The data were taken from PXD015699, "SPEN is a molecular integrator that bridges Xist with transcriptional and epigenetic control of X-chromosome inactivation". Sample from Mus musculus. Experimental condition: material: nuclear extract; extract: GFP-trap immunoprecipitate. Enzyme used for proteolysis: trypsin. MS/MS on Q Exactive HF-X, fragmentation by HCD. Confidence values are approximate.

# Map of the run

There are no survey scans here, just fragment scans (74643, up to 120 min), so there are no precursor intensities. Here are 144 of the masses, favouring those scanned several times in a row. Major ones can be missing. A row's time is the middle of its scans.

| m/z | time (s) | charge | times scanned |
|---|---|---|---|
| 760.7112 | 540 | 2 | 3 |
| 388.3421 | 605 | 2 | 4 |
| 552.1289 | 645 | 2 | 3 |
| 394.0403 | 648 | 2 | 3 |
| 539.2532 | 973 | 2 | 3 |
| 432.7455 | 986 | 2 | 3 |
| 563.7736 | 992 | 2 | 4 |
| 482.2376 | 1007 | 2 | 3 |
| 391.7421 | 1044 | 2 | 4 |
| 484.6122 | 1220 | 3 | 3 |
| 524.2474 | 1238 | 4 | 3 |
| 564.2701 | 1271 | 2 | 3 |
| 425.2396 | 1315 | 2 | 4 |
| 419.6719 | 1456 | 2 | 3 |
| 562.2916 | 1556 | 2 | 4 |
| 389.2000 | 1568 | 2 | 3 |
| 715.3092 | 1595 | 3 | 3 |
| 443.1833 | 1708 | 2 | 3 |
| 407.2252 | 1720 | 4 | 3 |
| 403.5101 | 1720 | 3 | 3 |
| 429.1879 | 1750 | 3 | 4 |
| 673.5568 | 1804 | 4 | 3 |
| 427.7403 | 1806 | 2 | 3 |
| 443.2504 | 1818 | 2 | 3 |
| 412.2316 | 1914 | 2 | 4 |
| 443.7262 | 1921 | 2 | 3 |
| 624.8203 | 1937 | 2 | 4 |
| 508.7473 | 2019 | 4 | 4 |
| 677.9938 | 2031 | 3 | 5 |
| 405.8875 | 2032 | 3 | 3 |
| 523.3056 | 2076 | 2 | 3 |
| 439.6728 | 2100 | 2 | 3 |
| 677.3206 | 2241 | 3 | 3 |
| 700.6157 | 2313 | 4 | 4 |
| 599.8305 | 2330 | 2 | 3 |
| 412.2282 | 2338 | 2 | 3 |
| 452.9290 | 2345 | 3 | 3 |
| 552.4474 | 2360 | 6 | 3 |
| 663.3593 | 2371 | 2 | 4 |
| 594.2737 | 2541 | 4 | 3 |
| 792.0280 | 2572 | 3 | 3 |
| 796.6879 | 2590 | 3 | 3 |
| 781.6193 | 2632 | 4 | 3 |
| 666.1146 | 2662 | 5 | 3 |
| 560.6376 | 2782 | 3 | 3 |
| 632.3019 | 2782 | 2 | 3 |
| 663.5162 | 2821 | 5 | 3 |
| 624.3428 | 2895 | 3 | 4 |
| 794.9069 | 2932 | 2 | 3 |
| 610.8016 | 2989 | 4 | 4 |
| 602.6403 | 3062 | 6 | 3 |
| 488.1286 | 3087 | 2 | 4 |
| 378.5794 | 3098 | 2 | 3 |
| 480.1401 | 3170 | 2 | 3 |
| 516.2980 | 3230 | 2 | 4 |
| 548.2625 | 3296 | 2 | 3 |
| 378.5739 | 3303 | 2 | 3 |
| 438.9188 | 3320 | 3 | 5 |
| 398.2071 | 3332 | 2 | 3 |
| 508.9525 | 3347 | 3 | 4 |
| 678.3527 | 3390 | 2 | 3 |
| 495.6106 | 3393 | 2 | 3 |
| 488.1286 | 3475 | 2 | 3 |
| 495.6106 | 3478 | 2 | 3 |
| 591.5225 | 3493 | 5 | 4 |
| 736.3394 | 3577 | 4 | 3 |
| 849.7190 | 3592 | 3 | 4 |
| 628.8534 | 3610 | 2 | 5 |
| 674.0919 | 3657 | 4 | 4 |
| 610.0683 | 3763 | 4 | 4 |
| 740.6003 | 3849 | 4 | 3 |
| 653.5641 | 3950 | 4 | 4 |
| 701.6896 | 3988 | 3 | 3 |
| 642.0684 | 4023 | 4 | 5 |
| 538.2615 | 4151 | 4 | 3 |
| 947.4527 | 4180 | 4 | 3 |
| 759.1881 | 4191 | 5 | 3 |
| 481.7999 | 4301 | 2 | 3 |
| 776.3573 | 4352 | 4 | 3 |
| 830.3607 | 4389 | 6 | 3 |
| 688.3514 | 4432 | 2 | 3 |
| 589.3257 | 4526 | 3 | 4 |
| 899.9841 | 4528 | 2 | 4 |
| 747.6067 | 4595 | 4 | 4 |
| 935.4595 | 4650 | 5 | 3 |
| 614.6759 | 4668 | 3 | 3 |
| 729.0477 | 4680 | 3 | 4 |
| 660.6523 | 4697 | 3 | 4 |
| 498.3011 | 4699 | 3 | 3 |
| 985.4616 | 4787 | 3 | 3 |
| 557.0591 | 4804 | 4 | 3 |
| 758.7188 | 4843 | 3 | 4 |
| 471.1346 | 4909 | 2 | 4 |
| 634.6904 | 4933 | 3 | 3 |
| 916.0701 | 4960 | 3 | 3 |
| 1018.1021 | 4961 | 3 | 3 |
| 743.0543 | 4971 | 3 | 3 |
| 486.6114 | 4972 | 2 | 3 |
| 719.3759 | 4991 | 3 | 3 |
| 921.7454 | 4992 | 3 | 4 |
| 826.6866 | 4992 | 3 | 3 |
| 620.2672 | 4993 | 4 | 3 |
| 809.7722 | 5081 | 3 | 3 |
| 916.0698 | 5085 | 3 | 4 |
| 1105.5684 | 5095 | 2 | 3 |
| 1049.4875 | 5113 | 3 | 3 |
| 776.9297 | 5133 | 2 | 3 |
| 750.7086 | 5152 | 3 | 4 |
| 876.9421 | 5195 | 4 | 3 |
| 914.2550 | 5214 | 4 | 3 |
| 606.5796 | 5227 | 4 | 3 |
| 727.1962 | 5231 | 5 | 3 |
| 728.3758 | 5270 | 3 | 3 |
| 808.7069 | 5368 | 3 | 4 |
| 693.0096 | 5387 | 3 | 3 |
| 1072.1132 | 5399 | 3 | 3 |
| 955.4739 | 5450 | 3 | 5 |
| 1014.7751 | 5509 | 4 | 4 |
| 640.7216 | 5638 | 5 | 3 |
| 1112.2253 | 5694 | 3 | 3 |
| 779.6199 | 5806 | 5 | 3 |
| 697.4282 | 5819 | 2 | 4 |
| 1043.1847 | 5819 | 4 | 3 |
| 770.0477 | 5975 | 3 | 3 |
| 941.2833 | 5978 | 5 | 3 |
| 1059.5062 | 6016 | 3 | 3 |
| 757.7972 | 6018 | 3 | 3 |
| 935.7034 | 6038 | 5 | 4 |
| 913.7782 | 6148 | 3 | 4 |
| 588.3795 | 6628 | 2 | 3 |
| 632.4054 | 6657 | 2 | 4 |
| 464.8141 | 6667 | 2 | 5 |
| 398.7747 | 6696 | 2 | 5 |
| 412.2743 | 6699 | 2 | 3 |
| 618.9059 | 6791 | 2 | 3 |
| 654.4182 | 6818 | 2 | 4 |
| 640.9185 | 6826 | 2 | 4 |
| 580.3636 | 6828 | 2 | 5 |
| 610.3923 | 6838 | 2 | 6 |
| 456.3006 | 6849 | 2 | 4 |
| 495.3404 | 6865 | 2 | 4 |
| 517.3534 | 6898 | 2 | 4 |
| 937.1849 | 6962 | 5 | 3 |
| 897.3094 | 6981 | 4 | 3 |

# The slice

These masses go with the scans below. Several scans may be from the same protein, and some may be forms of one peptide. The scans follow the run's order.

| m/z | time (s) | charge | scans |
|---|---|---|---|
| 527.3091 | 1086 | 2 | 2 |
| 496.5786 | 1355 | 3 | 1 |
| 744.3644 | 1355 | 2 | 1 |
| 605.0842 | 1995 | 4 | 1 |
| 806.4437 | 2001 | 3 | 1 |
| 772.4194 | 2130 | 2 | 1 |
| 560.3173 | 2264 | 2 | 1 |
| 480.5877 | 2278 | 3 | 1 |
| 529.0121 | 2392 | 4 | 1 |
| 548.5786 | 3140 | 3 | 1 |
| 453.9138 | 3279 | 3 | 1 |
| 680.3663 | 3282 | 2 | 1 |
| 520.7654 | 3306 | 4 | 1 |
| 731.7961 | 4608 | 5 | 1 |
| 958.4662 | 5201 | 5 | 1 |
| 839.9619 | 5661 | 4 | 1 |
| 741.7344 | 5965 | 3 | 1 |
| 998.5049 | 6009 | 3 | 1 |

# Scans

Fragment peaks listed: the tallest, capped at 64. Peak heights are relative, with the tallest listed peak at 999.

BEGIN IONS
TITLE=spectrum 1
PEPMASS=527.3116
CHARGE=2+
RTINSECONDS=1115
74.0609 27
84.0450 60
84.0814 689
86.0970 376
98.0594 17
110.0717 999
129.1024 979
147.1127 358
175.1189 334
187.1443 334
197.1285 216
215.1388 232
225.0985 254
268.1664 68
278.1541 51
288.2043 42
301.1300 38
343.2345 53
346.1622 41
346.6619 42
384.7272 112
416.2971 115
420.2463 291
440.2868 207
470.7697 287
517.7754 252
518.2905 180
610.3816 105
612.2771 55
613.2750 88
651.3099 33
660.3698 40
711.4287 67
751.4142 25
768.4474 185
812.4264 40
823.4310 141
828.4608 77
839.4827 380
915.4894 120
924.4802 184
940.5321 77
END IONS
Putative IDs:
1) LTAGTGHKLR | secure
Source protein: Nuclear pore complex protein Nup160 (Nup160, Q9Z0W3)
Ion assignments: 74.0609 imm. T | 84.0814 imm. K-17 | 86.0970 imm. L/I | 110.0717 imm. H | 175.1189 y1 | 187.1443 a2 | 197.1285 b2-18 | 215.1388 b2 | 268.1664 b3-18 | 288.2043 y2 | 384.7272 y7(2+) | 416.2971 y3 | 420.2463 y8(2+) | 470.7697 y9(2+) | 610.3816 y5 | 711.4287 y6 | 751.4142 y7-17 | 768.4474 y7 | 839.4827 y8 | 940.5321 y9

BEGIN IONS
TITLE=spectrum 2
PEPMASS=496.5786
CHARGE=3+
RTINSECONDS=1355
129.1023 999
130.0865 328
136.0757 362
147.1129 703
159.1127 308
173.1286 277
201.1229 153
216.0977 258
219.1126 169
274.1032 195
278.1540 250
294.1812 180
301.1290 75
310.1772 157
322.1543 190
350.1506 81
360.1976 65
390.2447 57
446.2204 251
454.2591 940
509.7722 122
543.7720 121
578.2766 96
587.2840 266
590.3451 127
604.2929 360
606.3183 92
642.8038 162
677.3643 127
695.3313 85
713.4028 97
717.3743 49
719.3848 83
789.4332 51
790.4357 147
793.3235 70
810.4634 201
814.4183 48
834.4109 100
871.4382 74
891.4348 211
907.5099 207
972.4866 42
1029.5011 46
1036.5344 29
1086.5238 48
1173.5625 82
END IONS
Putative IDs:
1) VSQSGGTGHANPTFK | secure
Source protein: Disintegrin and metalloproteinase domain-containing protein 19 (Adam19, O35674)
Ion assignments: 129.1023 y1-18 | 130.0865 y1-17 | 147.1129 y1 | 159.1127 a2 | 216.0977 int(GGT) | 294.1812 y2 | 543.7720 y11(2+) | 578.2766 y12-18(2+) | 587.2840 y12(2+) | 606.3183 y5 | 642.8038 y13-17(2+) | 677.3643 y6 | 814.4183 y7 | 871.4382 y8 | 972.4866 y9 | 1029.5011 y10 | 1086.5238 y11 | 1173.5625 y12

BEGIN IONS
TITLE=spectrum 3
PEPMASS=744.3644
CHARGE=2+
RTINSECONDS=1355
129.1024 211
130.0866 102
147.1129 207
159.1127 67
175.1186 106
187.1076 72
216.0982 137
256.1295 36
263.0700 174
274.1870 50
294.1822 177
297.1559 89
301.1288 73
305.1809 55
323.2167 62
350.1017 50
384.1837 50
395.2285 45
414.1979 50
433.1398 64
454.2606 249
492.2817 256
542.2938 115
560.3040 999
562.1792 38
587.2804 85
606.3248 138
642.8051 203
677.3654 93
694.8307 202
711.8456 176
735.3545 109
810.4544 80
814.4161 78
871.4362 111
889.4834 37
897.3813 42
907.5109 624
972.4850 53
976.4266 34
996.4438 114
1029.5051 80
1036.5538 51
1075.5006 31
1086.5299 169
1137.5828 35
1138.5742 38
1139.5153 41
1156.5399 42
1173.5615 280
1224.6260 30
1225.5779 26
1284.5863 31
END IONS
The same neutral mass as scan 2, at another charge and at about the same time. Shared peaks include that scan's y6, y7, y8, y9, y10, y11, y12 and y12(2+).
Putative IDs:
1) VSQSGGTGHANPTFK | secure
Source protein: Disintegrin and metalloproteinase domain-containing protein 19 (Adam19, O35674)
Ion assignments: 129.1024 y1-18 | 130.0866 y1-17 | 147.1129 y1 | 159.1127 a2 | 187.1076 b2 | 216.0982 int(SQ) | 294.1822 y2 | 297.1559 b3-18 | 384.1837 b4-18 | 395.2285 y3 | 492.2817 y4 | 587.2804 y12(2+) | 606.3248 y5 | 642.8051 y13-17(2+) | 677.3654 y6 | 694.8307 y14(2+) | 735.3545 prec-18(2+) | 814.4161 y7 | 871.4362 y8 | 972.4850 y9 | 996.4438 b11 | 1029.5051 y10 | 1075.5006 b12-18 | 1086.5299 y11 | 1156.5399 y12-17 | 1173.5615 y12 | 1284.5863 y13-17

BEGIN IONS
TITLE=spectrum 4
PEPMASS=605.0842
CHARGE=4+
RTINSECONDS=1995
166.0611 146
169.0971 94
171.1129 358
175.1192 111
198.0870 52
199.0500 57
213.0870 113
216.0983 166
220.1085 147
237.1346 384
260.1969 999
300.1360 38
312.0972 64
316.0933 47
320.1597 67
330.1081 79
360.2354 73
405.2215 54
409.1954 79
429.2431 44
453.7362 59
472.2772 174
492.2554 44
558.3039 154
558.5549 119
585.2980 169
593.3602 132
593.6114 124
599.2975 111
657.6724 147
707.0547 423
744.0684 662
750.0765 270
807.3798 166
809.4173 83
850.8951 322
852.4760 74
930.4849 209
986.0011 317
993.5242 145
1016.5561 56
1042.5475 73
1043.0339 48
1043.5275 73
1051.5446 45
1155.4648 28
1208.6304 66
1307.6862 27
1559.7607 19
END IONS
Putative IDs:
1) AVQSTINHVKEERPEKVPDLK | probable
Source protein: E3 SUMO-protein ligase NSE2 (Nsmce2, Q91VT1)
Ion assignments: 171.1129 b2 | 260.1969 y2 | 472.2772 y4 | 707.0547 y18(3+) | 852.4760 y14(2+) | 1016.5561 y17(2+)

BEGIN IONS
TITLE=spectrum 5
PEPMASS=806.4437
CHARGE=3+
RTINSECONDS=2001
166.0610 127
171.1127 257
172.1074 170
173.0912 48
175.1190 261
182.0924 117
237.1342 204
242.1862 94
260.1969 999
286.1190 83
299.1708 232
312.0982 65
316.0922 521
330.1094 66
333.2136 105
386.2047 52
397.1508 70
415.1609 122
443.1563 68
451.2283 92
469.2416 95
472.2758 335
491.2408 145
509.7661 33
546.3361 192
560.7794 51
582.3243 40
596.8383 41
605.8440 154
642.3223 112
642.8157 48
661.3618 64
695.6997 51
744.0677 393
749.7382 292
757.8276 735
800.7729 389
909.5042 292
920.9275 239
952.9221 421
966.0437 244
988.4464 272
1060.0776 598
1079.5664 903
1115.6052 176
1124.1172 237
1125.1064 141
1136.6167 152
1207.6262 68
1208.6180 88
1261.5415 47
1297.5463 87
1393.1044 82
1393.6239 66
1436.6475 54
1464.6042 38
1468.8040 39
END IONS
The same neutral mass as scan 4, in a different charge state and at about the same time. Shared peaks include scan 4's b2, y2 and y4.
Putative IDs:
1) AVQSTINHVKEERPEKVPDLK | probable
Source protein: E3 SUMO-protein ligase NSE2 (Nsmce2, Q91VT1)
Ion assignments: 171.1127 b2 | 237.1342 int(HV) | 242.1862 y2-18 | 260.1969 y2 | 299.1708 b3 | 386.2047 b4 | 469.2416 b5-18 | 472.2758 y4 | 582.3243 b6-18 | 596.8383 y10-18(2+) | 605.8440 y10(2+) | 661.3618 y11-18(2+) | 749.7382 y19(3+) | 800.7729 prec-17(3+) | 909.5042 y15(2+) | 966.0437 y16(2+) | 1060.0776 y18(2+) | 1079.5664 b19(2+) | 1115.6052 y19-17(2+) | 1124.1172 y19(2+)

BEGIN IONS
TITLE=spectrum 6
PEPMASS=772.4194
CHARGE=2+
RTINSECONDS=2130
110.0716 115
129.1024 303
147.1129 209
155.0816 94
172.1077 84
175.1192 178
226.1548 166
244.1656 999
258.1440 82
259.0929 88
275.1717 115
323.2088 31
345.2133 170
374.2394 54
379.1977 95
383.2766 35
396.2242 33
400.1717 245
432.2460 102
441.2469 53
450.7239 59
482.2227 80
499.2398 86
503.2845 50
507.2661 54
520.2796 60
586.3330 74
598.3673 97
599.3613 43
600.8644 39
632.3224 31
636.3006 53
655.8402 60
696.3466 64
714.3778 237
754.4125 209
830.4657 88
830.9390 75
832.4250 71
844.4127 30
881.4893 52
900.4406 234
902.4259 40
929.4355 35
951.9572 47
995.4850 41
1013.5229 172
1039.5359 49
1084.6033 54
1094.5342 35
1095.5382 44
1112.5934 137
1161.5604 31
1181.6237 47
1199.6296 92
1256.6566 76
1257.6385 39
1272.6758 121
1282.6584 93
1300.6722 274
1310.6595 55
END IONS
Putative IDs:
1) LIRSEDGEIVSTPK | secure
Source protein: Nuclear pore complex protein Nup160 (Nup160, Q9Z0W3)
Ion assignments: 129.1024 y1-18 | 147.1129 y1 | 226.1548 y2-18 | 244.1656 y2 | 345.2133 y3 | 383.2766 b3 | 432.2460 y4 | 450.7239 b8(2+) | 507.2661 b9(2+) | 714.3778 b6 | 830.4657 y8 | 900.4406 b8 | 1013.5229 b9 | 1084.6033 a10 | 1112.5934 b10 | 1161.5604 y11 | 1181.6237 b11-18 | 1199.6296 b11 | 1272.6758 a12 | 1282.6584 b12-18 | 1300.6722 b12

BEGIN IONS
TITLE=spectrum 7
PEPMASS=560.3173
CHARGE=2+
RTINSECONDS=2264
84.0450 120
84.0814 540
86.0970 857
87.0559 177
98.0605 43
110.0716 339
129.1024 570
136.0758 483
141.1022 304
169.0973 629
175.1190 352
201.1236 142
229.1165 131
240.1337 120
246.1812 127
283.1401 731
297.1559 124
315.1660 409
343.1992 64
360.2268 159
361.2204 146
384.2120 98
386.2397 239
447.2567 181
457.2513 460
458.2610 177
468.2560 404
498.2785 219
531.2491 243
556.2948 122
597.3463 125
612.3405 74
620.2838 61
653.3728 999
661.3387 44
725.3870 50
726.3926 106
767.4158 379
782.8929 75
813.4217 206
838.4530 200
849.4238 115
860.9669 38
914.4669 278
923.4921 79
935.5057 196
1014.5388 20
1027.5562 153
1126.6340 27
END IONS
Putative IDs:
1) ALPANPVPGQR | secure
Source protein: Disintegrin and metalloproteinase domain-containing protein 19 (Adam19, O35674)
Ion assignments: 84.0450 imm. Q-17 | 86.0970 imm. L/I | 87.0559 imm. N | 175.1190 y1 | 283.1401 int(PAN) | 384.2120 y7(2+) | 457.2513 y4 | 468.2560 y9(2+) | 653.3728 y6 | 767.4158 y7 | 838.4530 y8 | 935.5057 y9
Further peaks fit a co-eluting peptide: KELSPVLTSEVHSVR (3+, m/z 560.98): 361.2204 y3 | 458.2610 b4 | 498.2785 y4 | 597.3463 y5 | 726.3926 y6 | 813.4217 y7 | 914.4669 y8 | 1027.5562 y9

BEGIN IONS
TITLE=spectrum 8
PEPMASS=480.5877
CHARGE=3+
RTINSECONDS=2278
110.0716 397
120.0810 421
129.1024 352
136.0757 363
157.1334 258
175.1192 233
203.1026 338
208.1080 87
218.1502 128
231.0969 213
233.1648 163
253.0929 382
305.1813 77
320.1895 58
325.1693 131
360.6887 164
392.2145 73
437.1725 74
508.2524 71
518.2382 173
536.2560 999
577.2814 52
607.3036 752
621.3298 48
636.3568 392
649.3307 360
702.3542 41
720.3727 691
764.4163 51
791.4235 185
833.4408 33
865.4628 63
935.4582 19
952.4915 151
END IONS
Putative IDs:
1) HDPSVIAIAGSSSAK | secure
Source protein: Nuclear pore complex protein Nup160 (Nup160, Q9Z0W3)
Ion assignments: 110.0716 imm. H | 129.1024 y1-18 | 218.1502 y2 | 253.0929 b2 | 305.1813 y3 | 325.1693 b6(2+) | 360.6887 b7(2+) | 392.2145 y4 | 437.1725 b4 | 508.2524 a5 | 518.2382 b5-18 | 536.2560 b5 | 607.3036 y7 | 649.3307 b6 | 702.3542 b7-18 | 720.3727 b7 | 791.4235 y9 | 833.4408 b8
Further peaks fit a co-eluting peptide: TEFLSTQPHNLR (3+, m/z 481.58): 175.1192 y1 | 231.0969 b2 | 636.3568 y5 | 764.4163 y6 | 865.4628 y7 | 952.4915 y8

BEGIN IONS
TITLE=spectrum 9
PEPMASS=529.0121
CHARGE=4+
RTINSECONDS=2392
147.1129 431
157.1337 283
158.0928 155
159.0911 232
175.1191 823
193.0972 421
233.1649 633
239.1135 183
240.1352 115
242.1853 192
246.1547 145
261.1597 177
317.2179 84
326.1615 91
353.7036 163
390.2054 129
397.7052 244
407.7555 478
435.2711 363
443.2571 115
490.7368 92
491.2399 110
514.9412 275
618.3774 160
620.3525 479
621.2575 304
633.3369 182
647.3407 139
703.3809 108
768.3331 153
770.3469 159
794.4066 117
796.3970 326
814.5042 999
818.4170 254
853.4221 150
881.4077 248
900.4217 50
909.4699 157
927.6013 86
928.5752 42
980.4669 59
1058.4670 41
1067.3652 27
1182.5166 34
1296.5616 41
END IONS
Putative IDs:
1) FLALQDKNSDADFKENEK as its M+1 isotope | secure
Source protein: E3 SUMO-protein ligase NSE2 (Nsmce2, Q91VT1)
Ion assignments: 147.1129 y1 | 233.1649 a2 | 261.1597 b2 | 397.7052 y6(2+) | 490.7368 y8(2+) | 491.2399 y8(2+)+i | 647.3407 y5 | 770.3469 y13(2+) | 794.4066 y6 | 980.4669 y8 | 1182.5166 y10 | 1296.5616 y11

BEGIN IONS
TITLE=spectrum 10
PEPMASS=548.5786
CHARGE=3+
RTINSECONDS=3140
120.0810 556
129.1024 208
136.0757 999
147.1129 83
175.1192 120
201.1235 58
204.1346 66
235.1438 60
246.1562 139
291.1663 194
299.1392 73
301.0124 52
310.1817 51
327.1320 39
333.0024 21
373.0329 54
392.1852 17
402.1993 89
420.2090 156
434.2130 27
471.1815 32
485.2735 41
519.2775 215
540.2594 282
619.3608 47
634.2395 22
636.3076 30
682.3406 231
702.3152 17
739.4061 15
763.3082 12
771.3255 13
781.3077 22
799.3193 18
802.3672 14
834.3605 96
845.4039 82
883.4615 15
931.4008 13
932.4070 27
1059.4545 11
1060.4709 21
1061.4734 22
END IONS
Putative IDs:
1) YSESAGGFYYVESGK | secure
Source protein: Nuclear pore complex protein Nup160 (Nup160, Q9Z0W3)
Ion assignments: 120.0810 imm. F | 129.1024 y1-18 | 136.0757 imm. Y | 147.1129 y1 | 204.1346 y2 | 291.1663 y3 | 299.1392 int(YY-28) | 327.1320 int(YY) | 402.1993 y4-18 | 420.2090 y4 | 519.2775 y5 | 682.3406 y6 | 771.3255 a8 | 781.3077 b8-18 | 799.3193 b8 | 845.4039 y7

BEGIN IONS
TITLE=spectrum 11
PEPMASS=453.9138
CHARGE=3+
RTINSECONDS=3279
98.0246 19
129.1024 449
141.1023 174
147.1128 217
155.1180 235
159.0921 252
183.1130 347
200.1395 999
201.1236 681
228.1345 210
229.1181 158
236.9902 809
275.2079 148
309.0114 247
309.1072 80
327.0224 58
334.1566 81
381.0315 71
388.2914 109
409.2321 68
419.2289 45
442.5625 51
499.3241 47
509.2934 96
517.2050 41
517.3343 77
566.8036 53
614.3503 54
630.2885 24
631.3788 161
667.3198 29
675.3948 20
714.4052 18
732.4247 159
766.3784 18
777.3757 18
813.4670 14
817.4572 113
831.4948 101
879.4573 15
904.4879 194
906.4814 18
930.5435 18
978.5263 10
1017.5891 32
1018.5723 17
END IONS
Putative IDs:
1) NLDLSWNELKK | secure
Source protein: Nuclear pore complex protein Nup160 (Nup160, Q9Z0W3)
Ion assignments: 129.1024 y1-18 | 147.1128 y1 | 159.0921 imm. W | 183.1130 int(LS-18) | 200.1395 a2 | 201.1236 int(LS) | 228.1345 b2 | 229.1181 int(LD) | 275.2079 y2 | 388.2914 y3 | 409.2321 y6(2+) | 499.3241 y4-18 | 509.2934 y8(2+) | 517.2050 int(SWNE) | 517.3343 y4 | 566.8036 y9(2+) | 614.3503 y5-17 | 631.3788 y5 | 817.4572 y6 | 904.4879 y7

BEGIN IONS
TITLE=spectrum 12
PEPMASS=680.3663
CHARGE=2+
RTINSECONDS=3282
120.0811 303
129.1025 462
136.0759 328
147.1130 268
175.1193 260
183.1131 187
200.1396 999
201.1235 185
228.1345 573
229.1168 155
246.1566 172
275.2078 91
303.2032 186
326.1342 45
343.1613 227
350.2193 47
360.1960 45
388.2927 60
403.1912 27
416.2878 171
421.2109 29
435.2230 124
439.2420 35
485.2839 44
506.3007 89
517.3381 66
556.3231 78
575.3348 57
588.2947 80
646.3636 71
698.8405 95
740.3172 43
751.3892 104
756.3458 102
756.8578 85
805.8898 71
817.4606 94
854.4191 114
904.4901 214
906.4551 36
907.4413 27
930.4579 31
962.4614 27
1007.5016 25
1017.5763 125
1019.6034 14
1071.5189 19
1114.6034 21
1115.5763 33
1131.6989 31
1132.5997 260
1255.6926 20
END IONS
Same neutral mass as scan 11, in a different charge state and at about the same time. The peaks in common include that scan's b2, y1, y2, y3, y4, y6 and y7.
Putative IDs:
1) NLDLSWNELKK | secure
Source protein: Nuclear pore complex protein Nup160 (Nup160, Q9Z0W3)
Ion assignments: 129.1025 y1-18 | 147.1130 y1 | 183.1131 int(LS-18) | 200.1396 a2 | 201.1235 int(LS) | 228.1345 b2 | 229.1168 int(LD) | 275.2078 y2 | 326.1342 b3-17 | 343.1613 b3 | 388.2927 y3 | 517.3381 y4 | 817.4606 y6 | 904.4901 y7 | 1017.5763 y8 | 1115.5763 y9-17 | 1132.5997 y9

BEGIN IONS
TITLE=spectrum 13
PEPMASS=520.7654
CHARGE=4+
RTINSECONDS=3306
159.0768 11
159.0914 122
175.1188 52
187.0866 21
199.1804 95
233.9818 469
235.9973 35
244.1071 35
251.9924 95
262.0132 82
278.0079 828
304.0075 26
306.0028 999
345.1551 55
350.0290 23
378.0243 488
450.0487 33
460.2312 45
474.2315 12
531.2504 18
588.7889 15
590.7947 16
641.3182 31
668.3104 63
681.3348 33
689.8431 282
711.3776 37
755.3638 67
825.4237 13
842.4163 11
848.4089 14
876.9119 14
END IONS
Putative IDs:
1) LLTGWMPTAIRGDHGPSDR | secure
Source protein: Nuclear pore complex protein Nup160 (Nup160, Q9Z0W3)
Ion assignments: 159.0914 imm. W | 175.1188 y1 | 199.1804 a2 | 345.1551 int(TGW) | 460.2312 y13(3+) | 474.2315 y4 | 531.2504 y5 | 590.7947 y11(2+) | 641.3182 y12(2+) | 668.3104 y6 | 681.3348 y13-17(2+) | 689.8431 y13(2+) | 755.3638 y14(2+) | 848.4089 y15(2+) | 876.9119 y16(2+)

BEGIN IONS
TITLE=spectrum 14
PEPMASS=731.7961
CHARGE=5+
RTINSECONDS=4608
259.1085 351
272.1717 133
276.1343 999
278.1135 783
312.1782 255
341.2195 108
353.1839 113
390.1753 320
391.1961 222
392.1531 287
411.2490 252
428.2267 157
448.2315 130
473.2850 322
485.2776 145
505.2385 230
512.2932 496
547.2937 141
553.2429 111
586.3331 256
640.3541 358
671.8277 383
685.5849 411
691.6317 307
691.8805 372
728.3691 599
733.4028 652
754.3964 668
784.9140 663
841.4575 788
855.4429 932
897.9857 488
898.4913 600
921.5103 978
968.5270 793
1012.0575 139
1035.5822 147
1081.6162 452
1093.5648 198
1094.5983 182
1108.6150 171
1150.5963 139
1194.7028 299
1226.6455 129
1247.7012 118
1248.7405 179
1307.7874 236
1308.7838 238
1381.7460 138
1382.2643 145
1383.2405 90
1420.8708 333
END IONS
Putative IDs:
1) FQNYNILPGGVHVSETQNHVIILILTNQTVHR | secure
Source protein: Nuclear pore complex protein Nup160 (Nup160, Q9Z0W3)
Ion assignments: 259.1085 b2-17 | 276.1343 b2 | 278.1135 int(NY) | 312.1782 y2 | 341.2195 int(NIL) | 390.1753 b3 | 391.1961 int(YNI) | 411.2490 y3 | 428.2267 y7(2+) | 448.2315 int(PGGVH) | 505.2385 int(NYNI) | 512.2932 y4 | 553.2429 b4 | 640.3541 y5 | 754.3964 y6 | 855.4429 y7 | 921.5103 y25(3+) | 968.5270 y8 | 1081.6162 y9 | 1108.6150 y19(2+) | 1194.7028 y10 | 1307.7874 y11 | 1308.7838 y11+i | 1381.7460 y25(2+) | 1420.8708 y12

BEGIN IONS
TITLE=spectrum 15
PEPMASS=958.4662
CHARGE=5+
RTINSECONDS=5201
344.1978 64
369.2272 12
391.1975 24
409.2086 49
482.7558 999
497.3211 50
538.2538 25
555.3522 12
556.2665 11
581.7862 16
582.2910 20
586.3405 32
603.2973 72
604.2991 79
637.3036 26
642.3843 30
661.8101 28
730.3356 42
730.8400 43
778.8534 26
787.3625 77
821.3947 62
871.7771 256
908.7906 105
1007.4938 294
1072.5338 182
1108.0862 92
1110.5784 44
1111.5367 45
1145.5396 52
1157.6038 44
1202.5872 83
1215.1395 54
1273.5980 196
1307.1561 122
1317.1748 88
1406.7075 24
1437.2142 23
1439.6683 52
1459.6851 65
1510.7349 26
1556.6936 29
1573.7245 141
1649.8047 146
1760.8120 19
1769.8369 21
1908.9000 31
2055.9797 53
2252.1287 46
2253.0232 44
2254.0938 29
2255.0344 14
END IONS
Putative IDs:
1) YINFEHNVAGQWNPVFMQPLPEEEIVIRDDQDPREMYLR | probable
Source protein: Nuclear pore complex protein Nup160 (Nup160, Q9Z0W3)
Ion assignments: 344.1978 int(PVF) | 391.1975 b3 | 482.7558 y7(2+) | 603.2973 int(PVFMQ) | 604.2991 y9(2+) | 637.3036 b11(2+) | 661.8101 y10(2+) | 730.3356 b12(2+) | 730.8400 b12(2+)+i | 778.8534 b13-17(2+) | 787.3625 b13(2+) | 871.7771 y21(3+) | 1072.5338 y26(3+) | 1145.5396 b10 | 1273.5980 b11 | 1307.1561 y21(2+) | 1459.6851 b12 | 1556.6936 b13-17 | 1573.7245 b13 | 1769.8369 b15 | 2255.0344 b19-18

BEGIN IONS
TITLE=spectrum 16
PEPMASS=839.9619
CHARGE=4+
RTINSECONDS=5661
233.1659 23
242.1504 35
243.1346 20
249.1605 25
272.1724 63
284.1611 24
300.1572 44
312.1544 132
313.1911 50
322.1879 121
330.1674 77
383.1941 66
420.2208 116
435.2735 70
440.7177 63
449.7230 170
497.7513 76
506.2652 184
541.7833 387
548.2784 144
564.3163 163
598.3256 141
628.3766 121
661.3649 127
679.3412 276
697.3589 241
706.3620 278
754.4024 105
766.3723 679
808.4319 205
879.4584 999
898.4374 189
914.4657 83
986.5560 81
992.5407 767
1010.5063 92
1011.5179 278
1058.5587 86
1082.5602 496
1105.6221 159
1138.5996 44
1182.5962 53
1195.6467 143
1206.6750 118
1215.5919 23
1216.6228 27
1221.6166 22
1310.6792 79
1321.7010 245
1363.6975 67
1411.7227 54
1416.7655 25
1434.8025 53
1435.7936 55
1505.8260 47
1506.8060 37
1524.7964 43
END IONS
Putative IDs:
1) LAQALLEQGGLLTSSLPKPSAVTAMAFIQGTSR | probable
Source protein: Ankyrin repeat and LEM domain-containing protein 2 (Ankle2, Q6P1H6)
Ion assignments: 313.1911 b3 | 420.2208 y4 | 548.2784 y5 | 661.3649 y6 | 808.4319 y7 | 879.4584 y8 | 1010.5063 y9 | 1182.5962 y11
Further peaks fit a co-eluting peptide: QVERANEALAIDTLLISDELFR (3+, m/z 839.45): 322.1879 y2 | 435.2735 y3 | 564.3163 y4 | 679.3412 y5 | 766.3723 y6 | 898.4374 b8 | 992.5407 y8 | 1011.5179 b9 | 1082.5602 b10 | 1105.6221 y9 | 1195.6467 b11 | 1206.6750 y10 | 1310.6792 b12 | 1321.7010 y11 | 1411.7227 b13 | 1505.8260 y13 | 1524.7964 b14

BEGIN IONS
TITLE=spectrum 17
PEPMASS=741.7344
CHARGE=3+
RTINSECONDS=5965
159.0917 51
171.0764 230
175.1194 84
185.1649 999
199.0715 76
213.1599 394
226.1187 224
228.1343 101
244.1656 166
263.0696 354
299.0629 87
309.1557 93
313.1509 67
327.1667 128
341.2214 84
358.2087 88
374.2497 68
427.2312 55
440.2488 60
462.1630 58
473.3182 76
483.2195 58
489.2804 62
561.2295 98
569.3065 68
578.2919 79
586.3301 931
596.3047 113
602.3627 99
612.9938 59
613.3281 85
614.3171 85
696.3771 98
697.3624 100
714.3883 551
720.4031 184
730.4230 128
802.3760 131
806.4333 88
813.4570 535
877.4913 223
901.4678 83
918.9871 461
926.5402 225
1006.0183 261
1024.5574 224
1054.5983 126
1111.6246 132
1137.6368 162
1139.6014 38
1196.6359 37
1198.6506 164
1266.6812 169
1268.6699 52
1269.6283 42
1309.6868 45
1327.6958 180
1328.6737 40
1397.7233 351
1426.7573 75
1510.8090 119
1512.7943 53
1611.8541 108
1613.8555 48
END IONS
Putative IDs:
1) LVSSPQTIMELFFQEVARK | secure
Source protein: Nuclear pore complex protein Nup160 (Nup160, Q9Z0W3)
Ion assignments: 185.1649 a2 | 213.1599 b2 | 309.1557 int(PQT-18) | 313.1509 int(SPQ) | 327.1667 int(PQT) | 374.2497 y3 | 440.2488 int(PQTI) | 473.3182 y4 | 602.3627 y5 | 730.4230 y6 | 806.4333 y13(2+) | 877.4913 y7 | 918.9871 y15(2+) | 1006.0183 y17(2+) | 1024.5574 y8 | 1137.6368 y9 | 1266.6812 y10 | 1397.7233 y11 | 1510.8090 y12 | 1611.8541 y13

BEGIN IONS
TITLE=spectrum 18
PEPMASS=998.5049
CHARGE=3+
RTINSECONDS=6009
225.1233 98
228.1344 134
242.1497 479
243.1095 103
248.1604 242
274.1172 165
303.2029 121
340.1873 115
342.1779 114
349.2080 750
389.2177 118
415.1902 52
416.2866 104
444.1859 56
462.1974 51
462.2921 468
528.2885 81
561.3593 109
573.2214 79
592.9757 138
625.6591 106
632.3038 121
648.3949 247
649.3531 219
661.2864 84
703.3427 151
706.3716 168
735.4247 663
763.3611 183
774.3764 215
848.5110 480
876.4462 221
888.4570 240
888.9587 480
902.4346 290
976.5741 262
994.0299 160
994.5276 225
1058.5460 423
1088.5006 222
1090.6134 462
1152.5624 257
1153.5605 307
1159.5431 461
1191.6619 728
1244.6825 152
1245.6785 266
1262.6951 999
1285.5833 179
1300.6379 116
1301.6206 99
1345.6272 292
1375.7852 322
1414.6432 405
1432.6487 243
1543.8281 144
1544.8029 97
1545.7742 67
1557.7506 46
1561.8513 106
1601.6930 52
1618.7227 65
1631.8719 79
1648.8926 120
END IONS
Putative IDs:
1) LQFGGEAAQGEAWSWLATNQLSSVITTK | secure
Source protein: Nuclear pore complex protein Nup160 (Nup160, Q9Z0W3)
Ion assignments: 225.1233 b2-17 | 242.1497 b2 | 243.1095 int(NQ) | 248.1604 y2 | 274.1172 int(WS) | 349.2080 y3 | 389.2177 b3 | 415.1902 int(ATNQ) | 444.1859 int(GEAW) | 462.2921 y4 | 561.3593 y5 | 632.3038 b6 | 648.3949 y6 | 703.3427 b7 | 735.4247 y7 | 774.3764 b8 | 848.5110 y8 | 902.4346 b9 | 976.5741 y9 | 1088.5006 b11 | 1090.6134 y10 | 1159.5431 b12 | 1191.6619 y11 | 1244.6825 y12-18 | 1245.6785 y12-17 | 1262.6951 y12 | 1345.6272 b13 | 1375.7852 y13 | 1414.6432 b14-18 | 1432.6487 b14 | 1543.8281 y14-18 | 1561.8513 y14 | 1601.6930 b15-17 | 1618.7227 b15 | 1631.8719 y15-17 | 1648.8926 y15

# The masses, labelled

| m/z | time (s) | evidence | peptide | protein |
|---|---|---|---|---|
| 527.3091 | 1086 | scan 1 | LTAGTGHKLR | Nup160 |
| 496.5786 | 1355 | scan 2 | VSQSGGTGHANPTFK | Adam19 |
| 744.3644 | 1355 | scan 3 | VSQSGGTGHANPTFK | Adam19 |
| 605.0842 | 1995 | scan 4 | AVQSTINHVKEERPEKVPDLK | Nsmce2 |
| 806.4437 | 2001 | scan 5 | AVQSTINHVKEERPEKVPDLK | Nsmce2 |
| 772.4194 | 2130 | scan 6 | LIRSEDGEIVSTPK | Nup160 |
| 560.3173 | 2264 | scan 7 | ALPANPVPGQR | Adam19 |
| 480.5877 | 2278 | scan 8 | HDPSVIAIAGSSSAK | Nup160 |
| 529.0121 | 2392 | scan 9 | FLALQDKNSDADFKENEK as its M+1 isotope | Nsmce2 |
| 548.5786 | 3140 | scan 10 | YSESAGGFYYVESGK | Nup160 |
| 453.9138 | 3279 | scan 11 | NLDLSWNELKK | Nup160 |
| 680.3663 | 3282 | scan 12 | NLDLSWNELKK | Nup160 |
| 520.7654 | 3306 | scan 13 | LLTGWMPTAIRGDHGPSDR | Nup160 |
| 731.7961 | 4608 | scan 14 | FQNYNILPGGVHVSETQNHVIILILTNQTVHR | Nup160 |
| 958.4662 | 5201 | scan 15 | YINFEHNVAGQWNPVFMQPLPEEEIVIRDDQDPREMYLR | Nup160 |
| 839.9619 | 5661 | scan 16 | LAQALLEQGGLLTSSLPKPSAVTAMAFIQGTSR | Ankle2 |
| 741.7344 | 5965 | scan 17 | LVSSPQTIMELFFQEVARK | Nup160 |
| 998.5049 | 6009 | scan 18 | LQFGGEAAQGEAWSWLATNQLSSVITTK | Nup160 |

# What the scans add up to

- Scans 1, 6, 8, 10, 11, 12, 13, 14, 15, 17 and 18: 10 peptides of Nuclear pore complex protein Nup160 (Nup160, Q9Z0W3). These scans cover residues 45-59, 98-129, 232-250, 302-311, 387-425, 452-462, 781-799, 912-925, 1165-1179 and 1219-1246 of its 1402 residues.
- Scans 2, 3 and 7: 2 peptides of Disintegrin and metalloproteinase domain-containing protein 19 (Adam19, O35674). These scans cover residues 754-768 and 863-873 of its 920 residues.
- Scans 4, 5 and 9: 2 peptides of E3 SUMO-protein ligase NSE2 (Nsmce2, Q91VT1). These scans cover residues 81-101 and 108-125 of its 247 residues.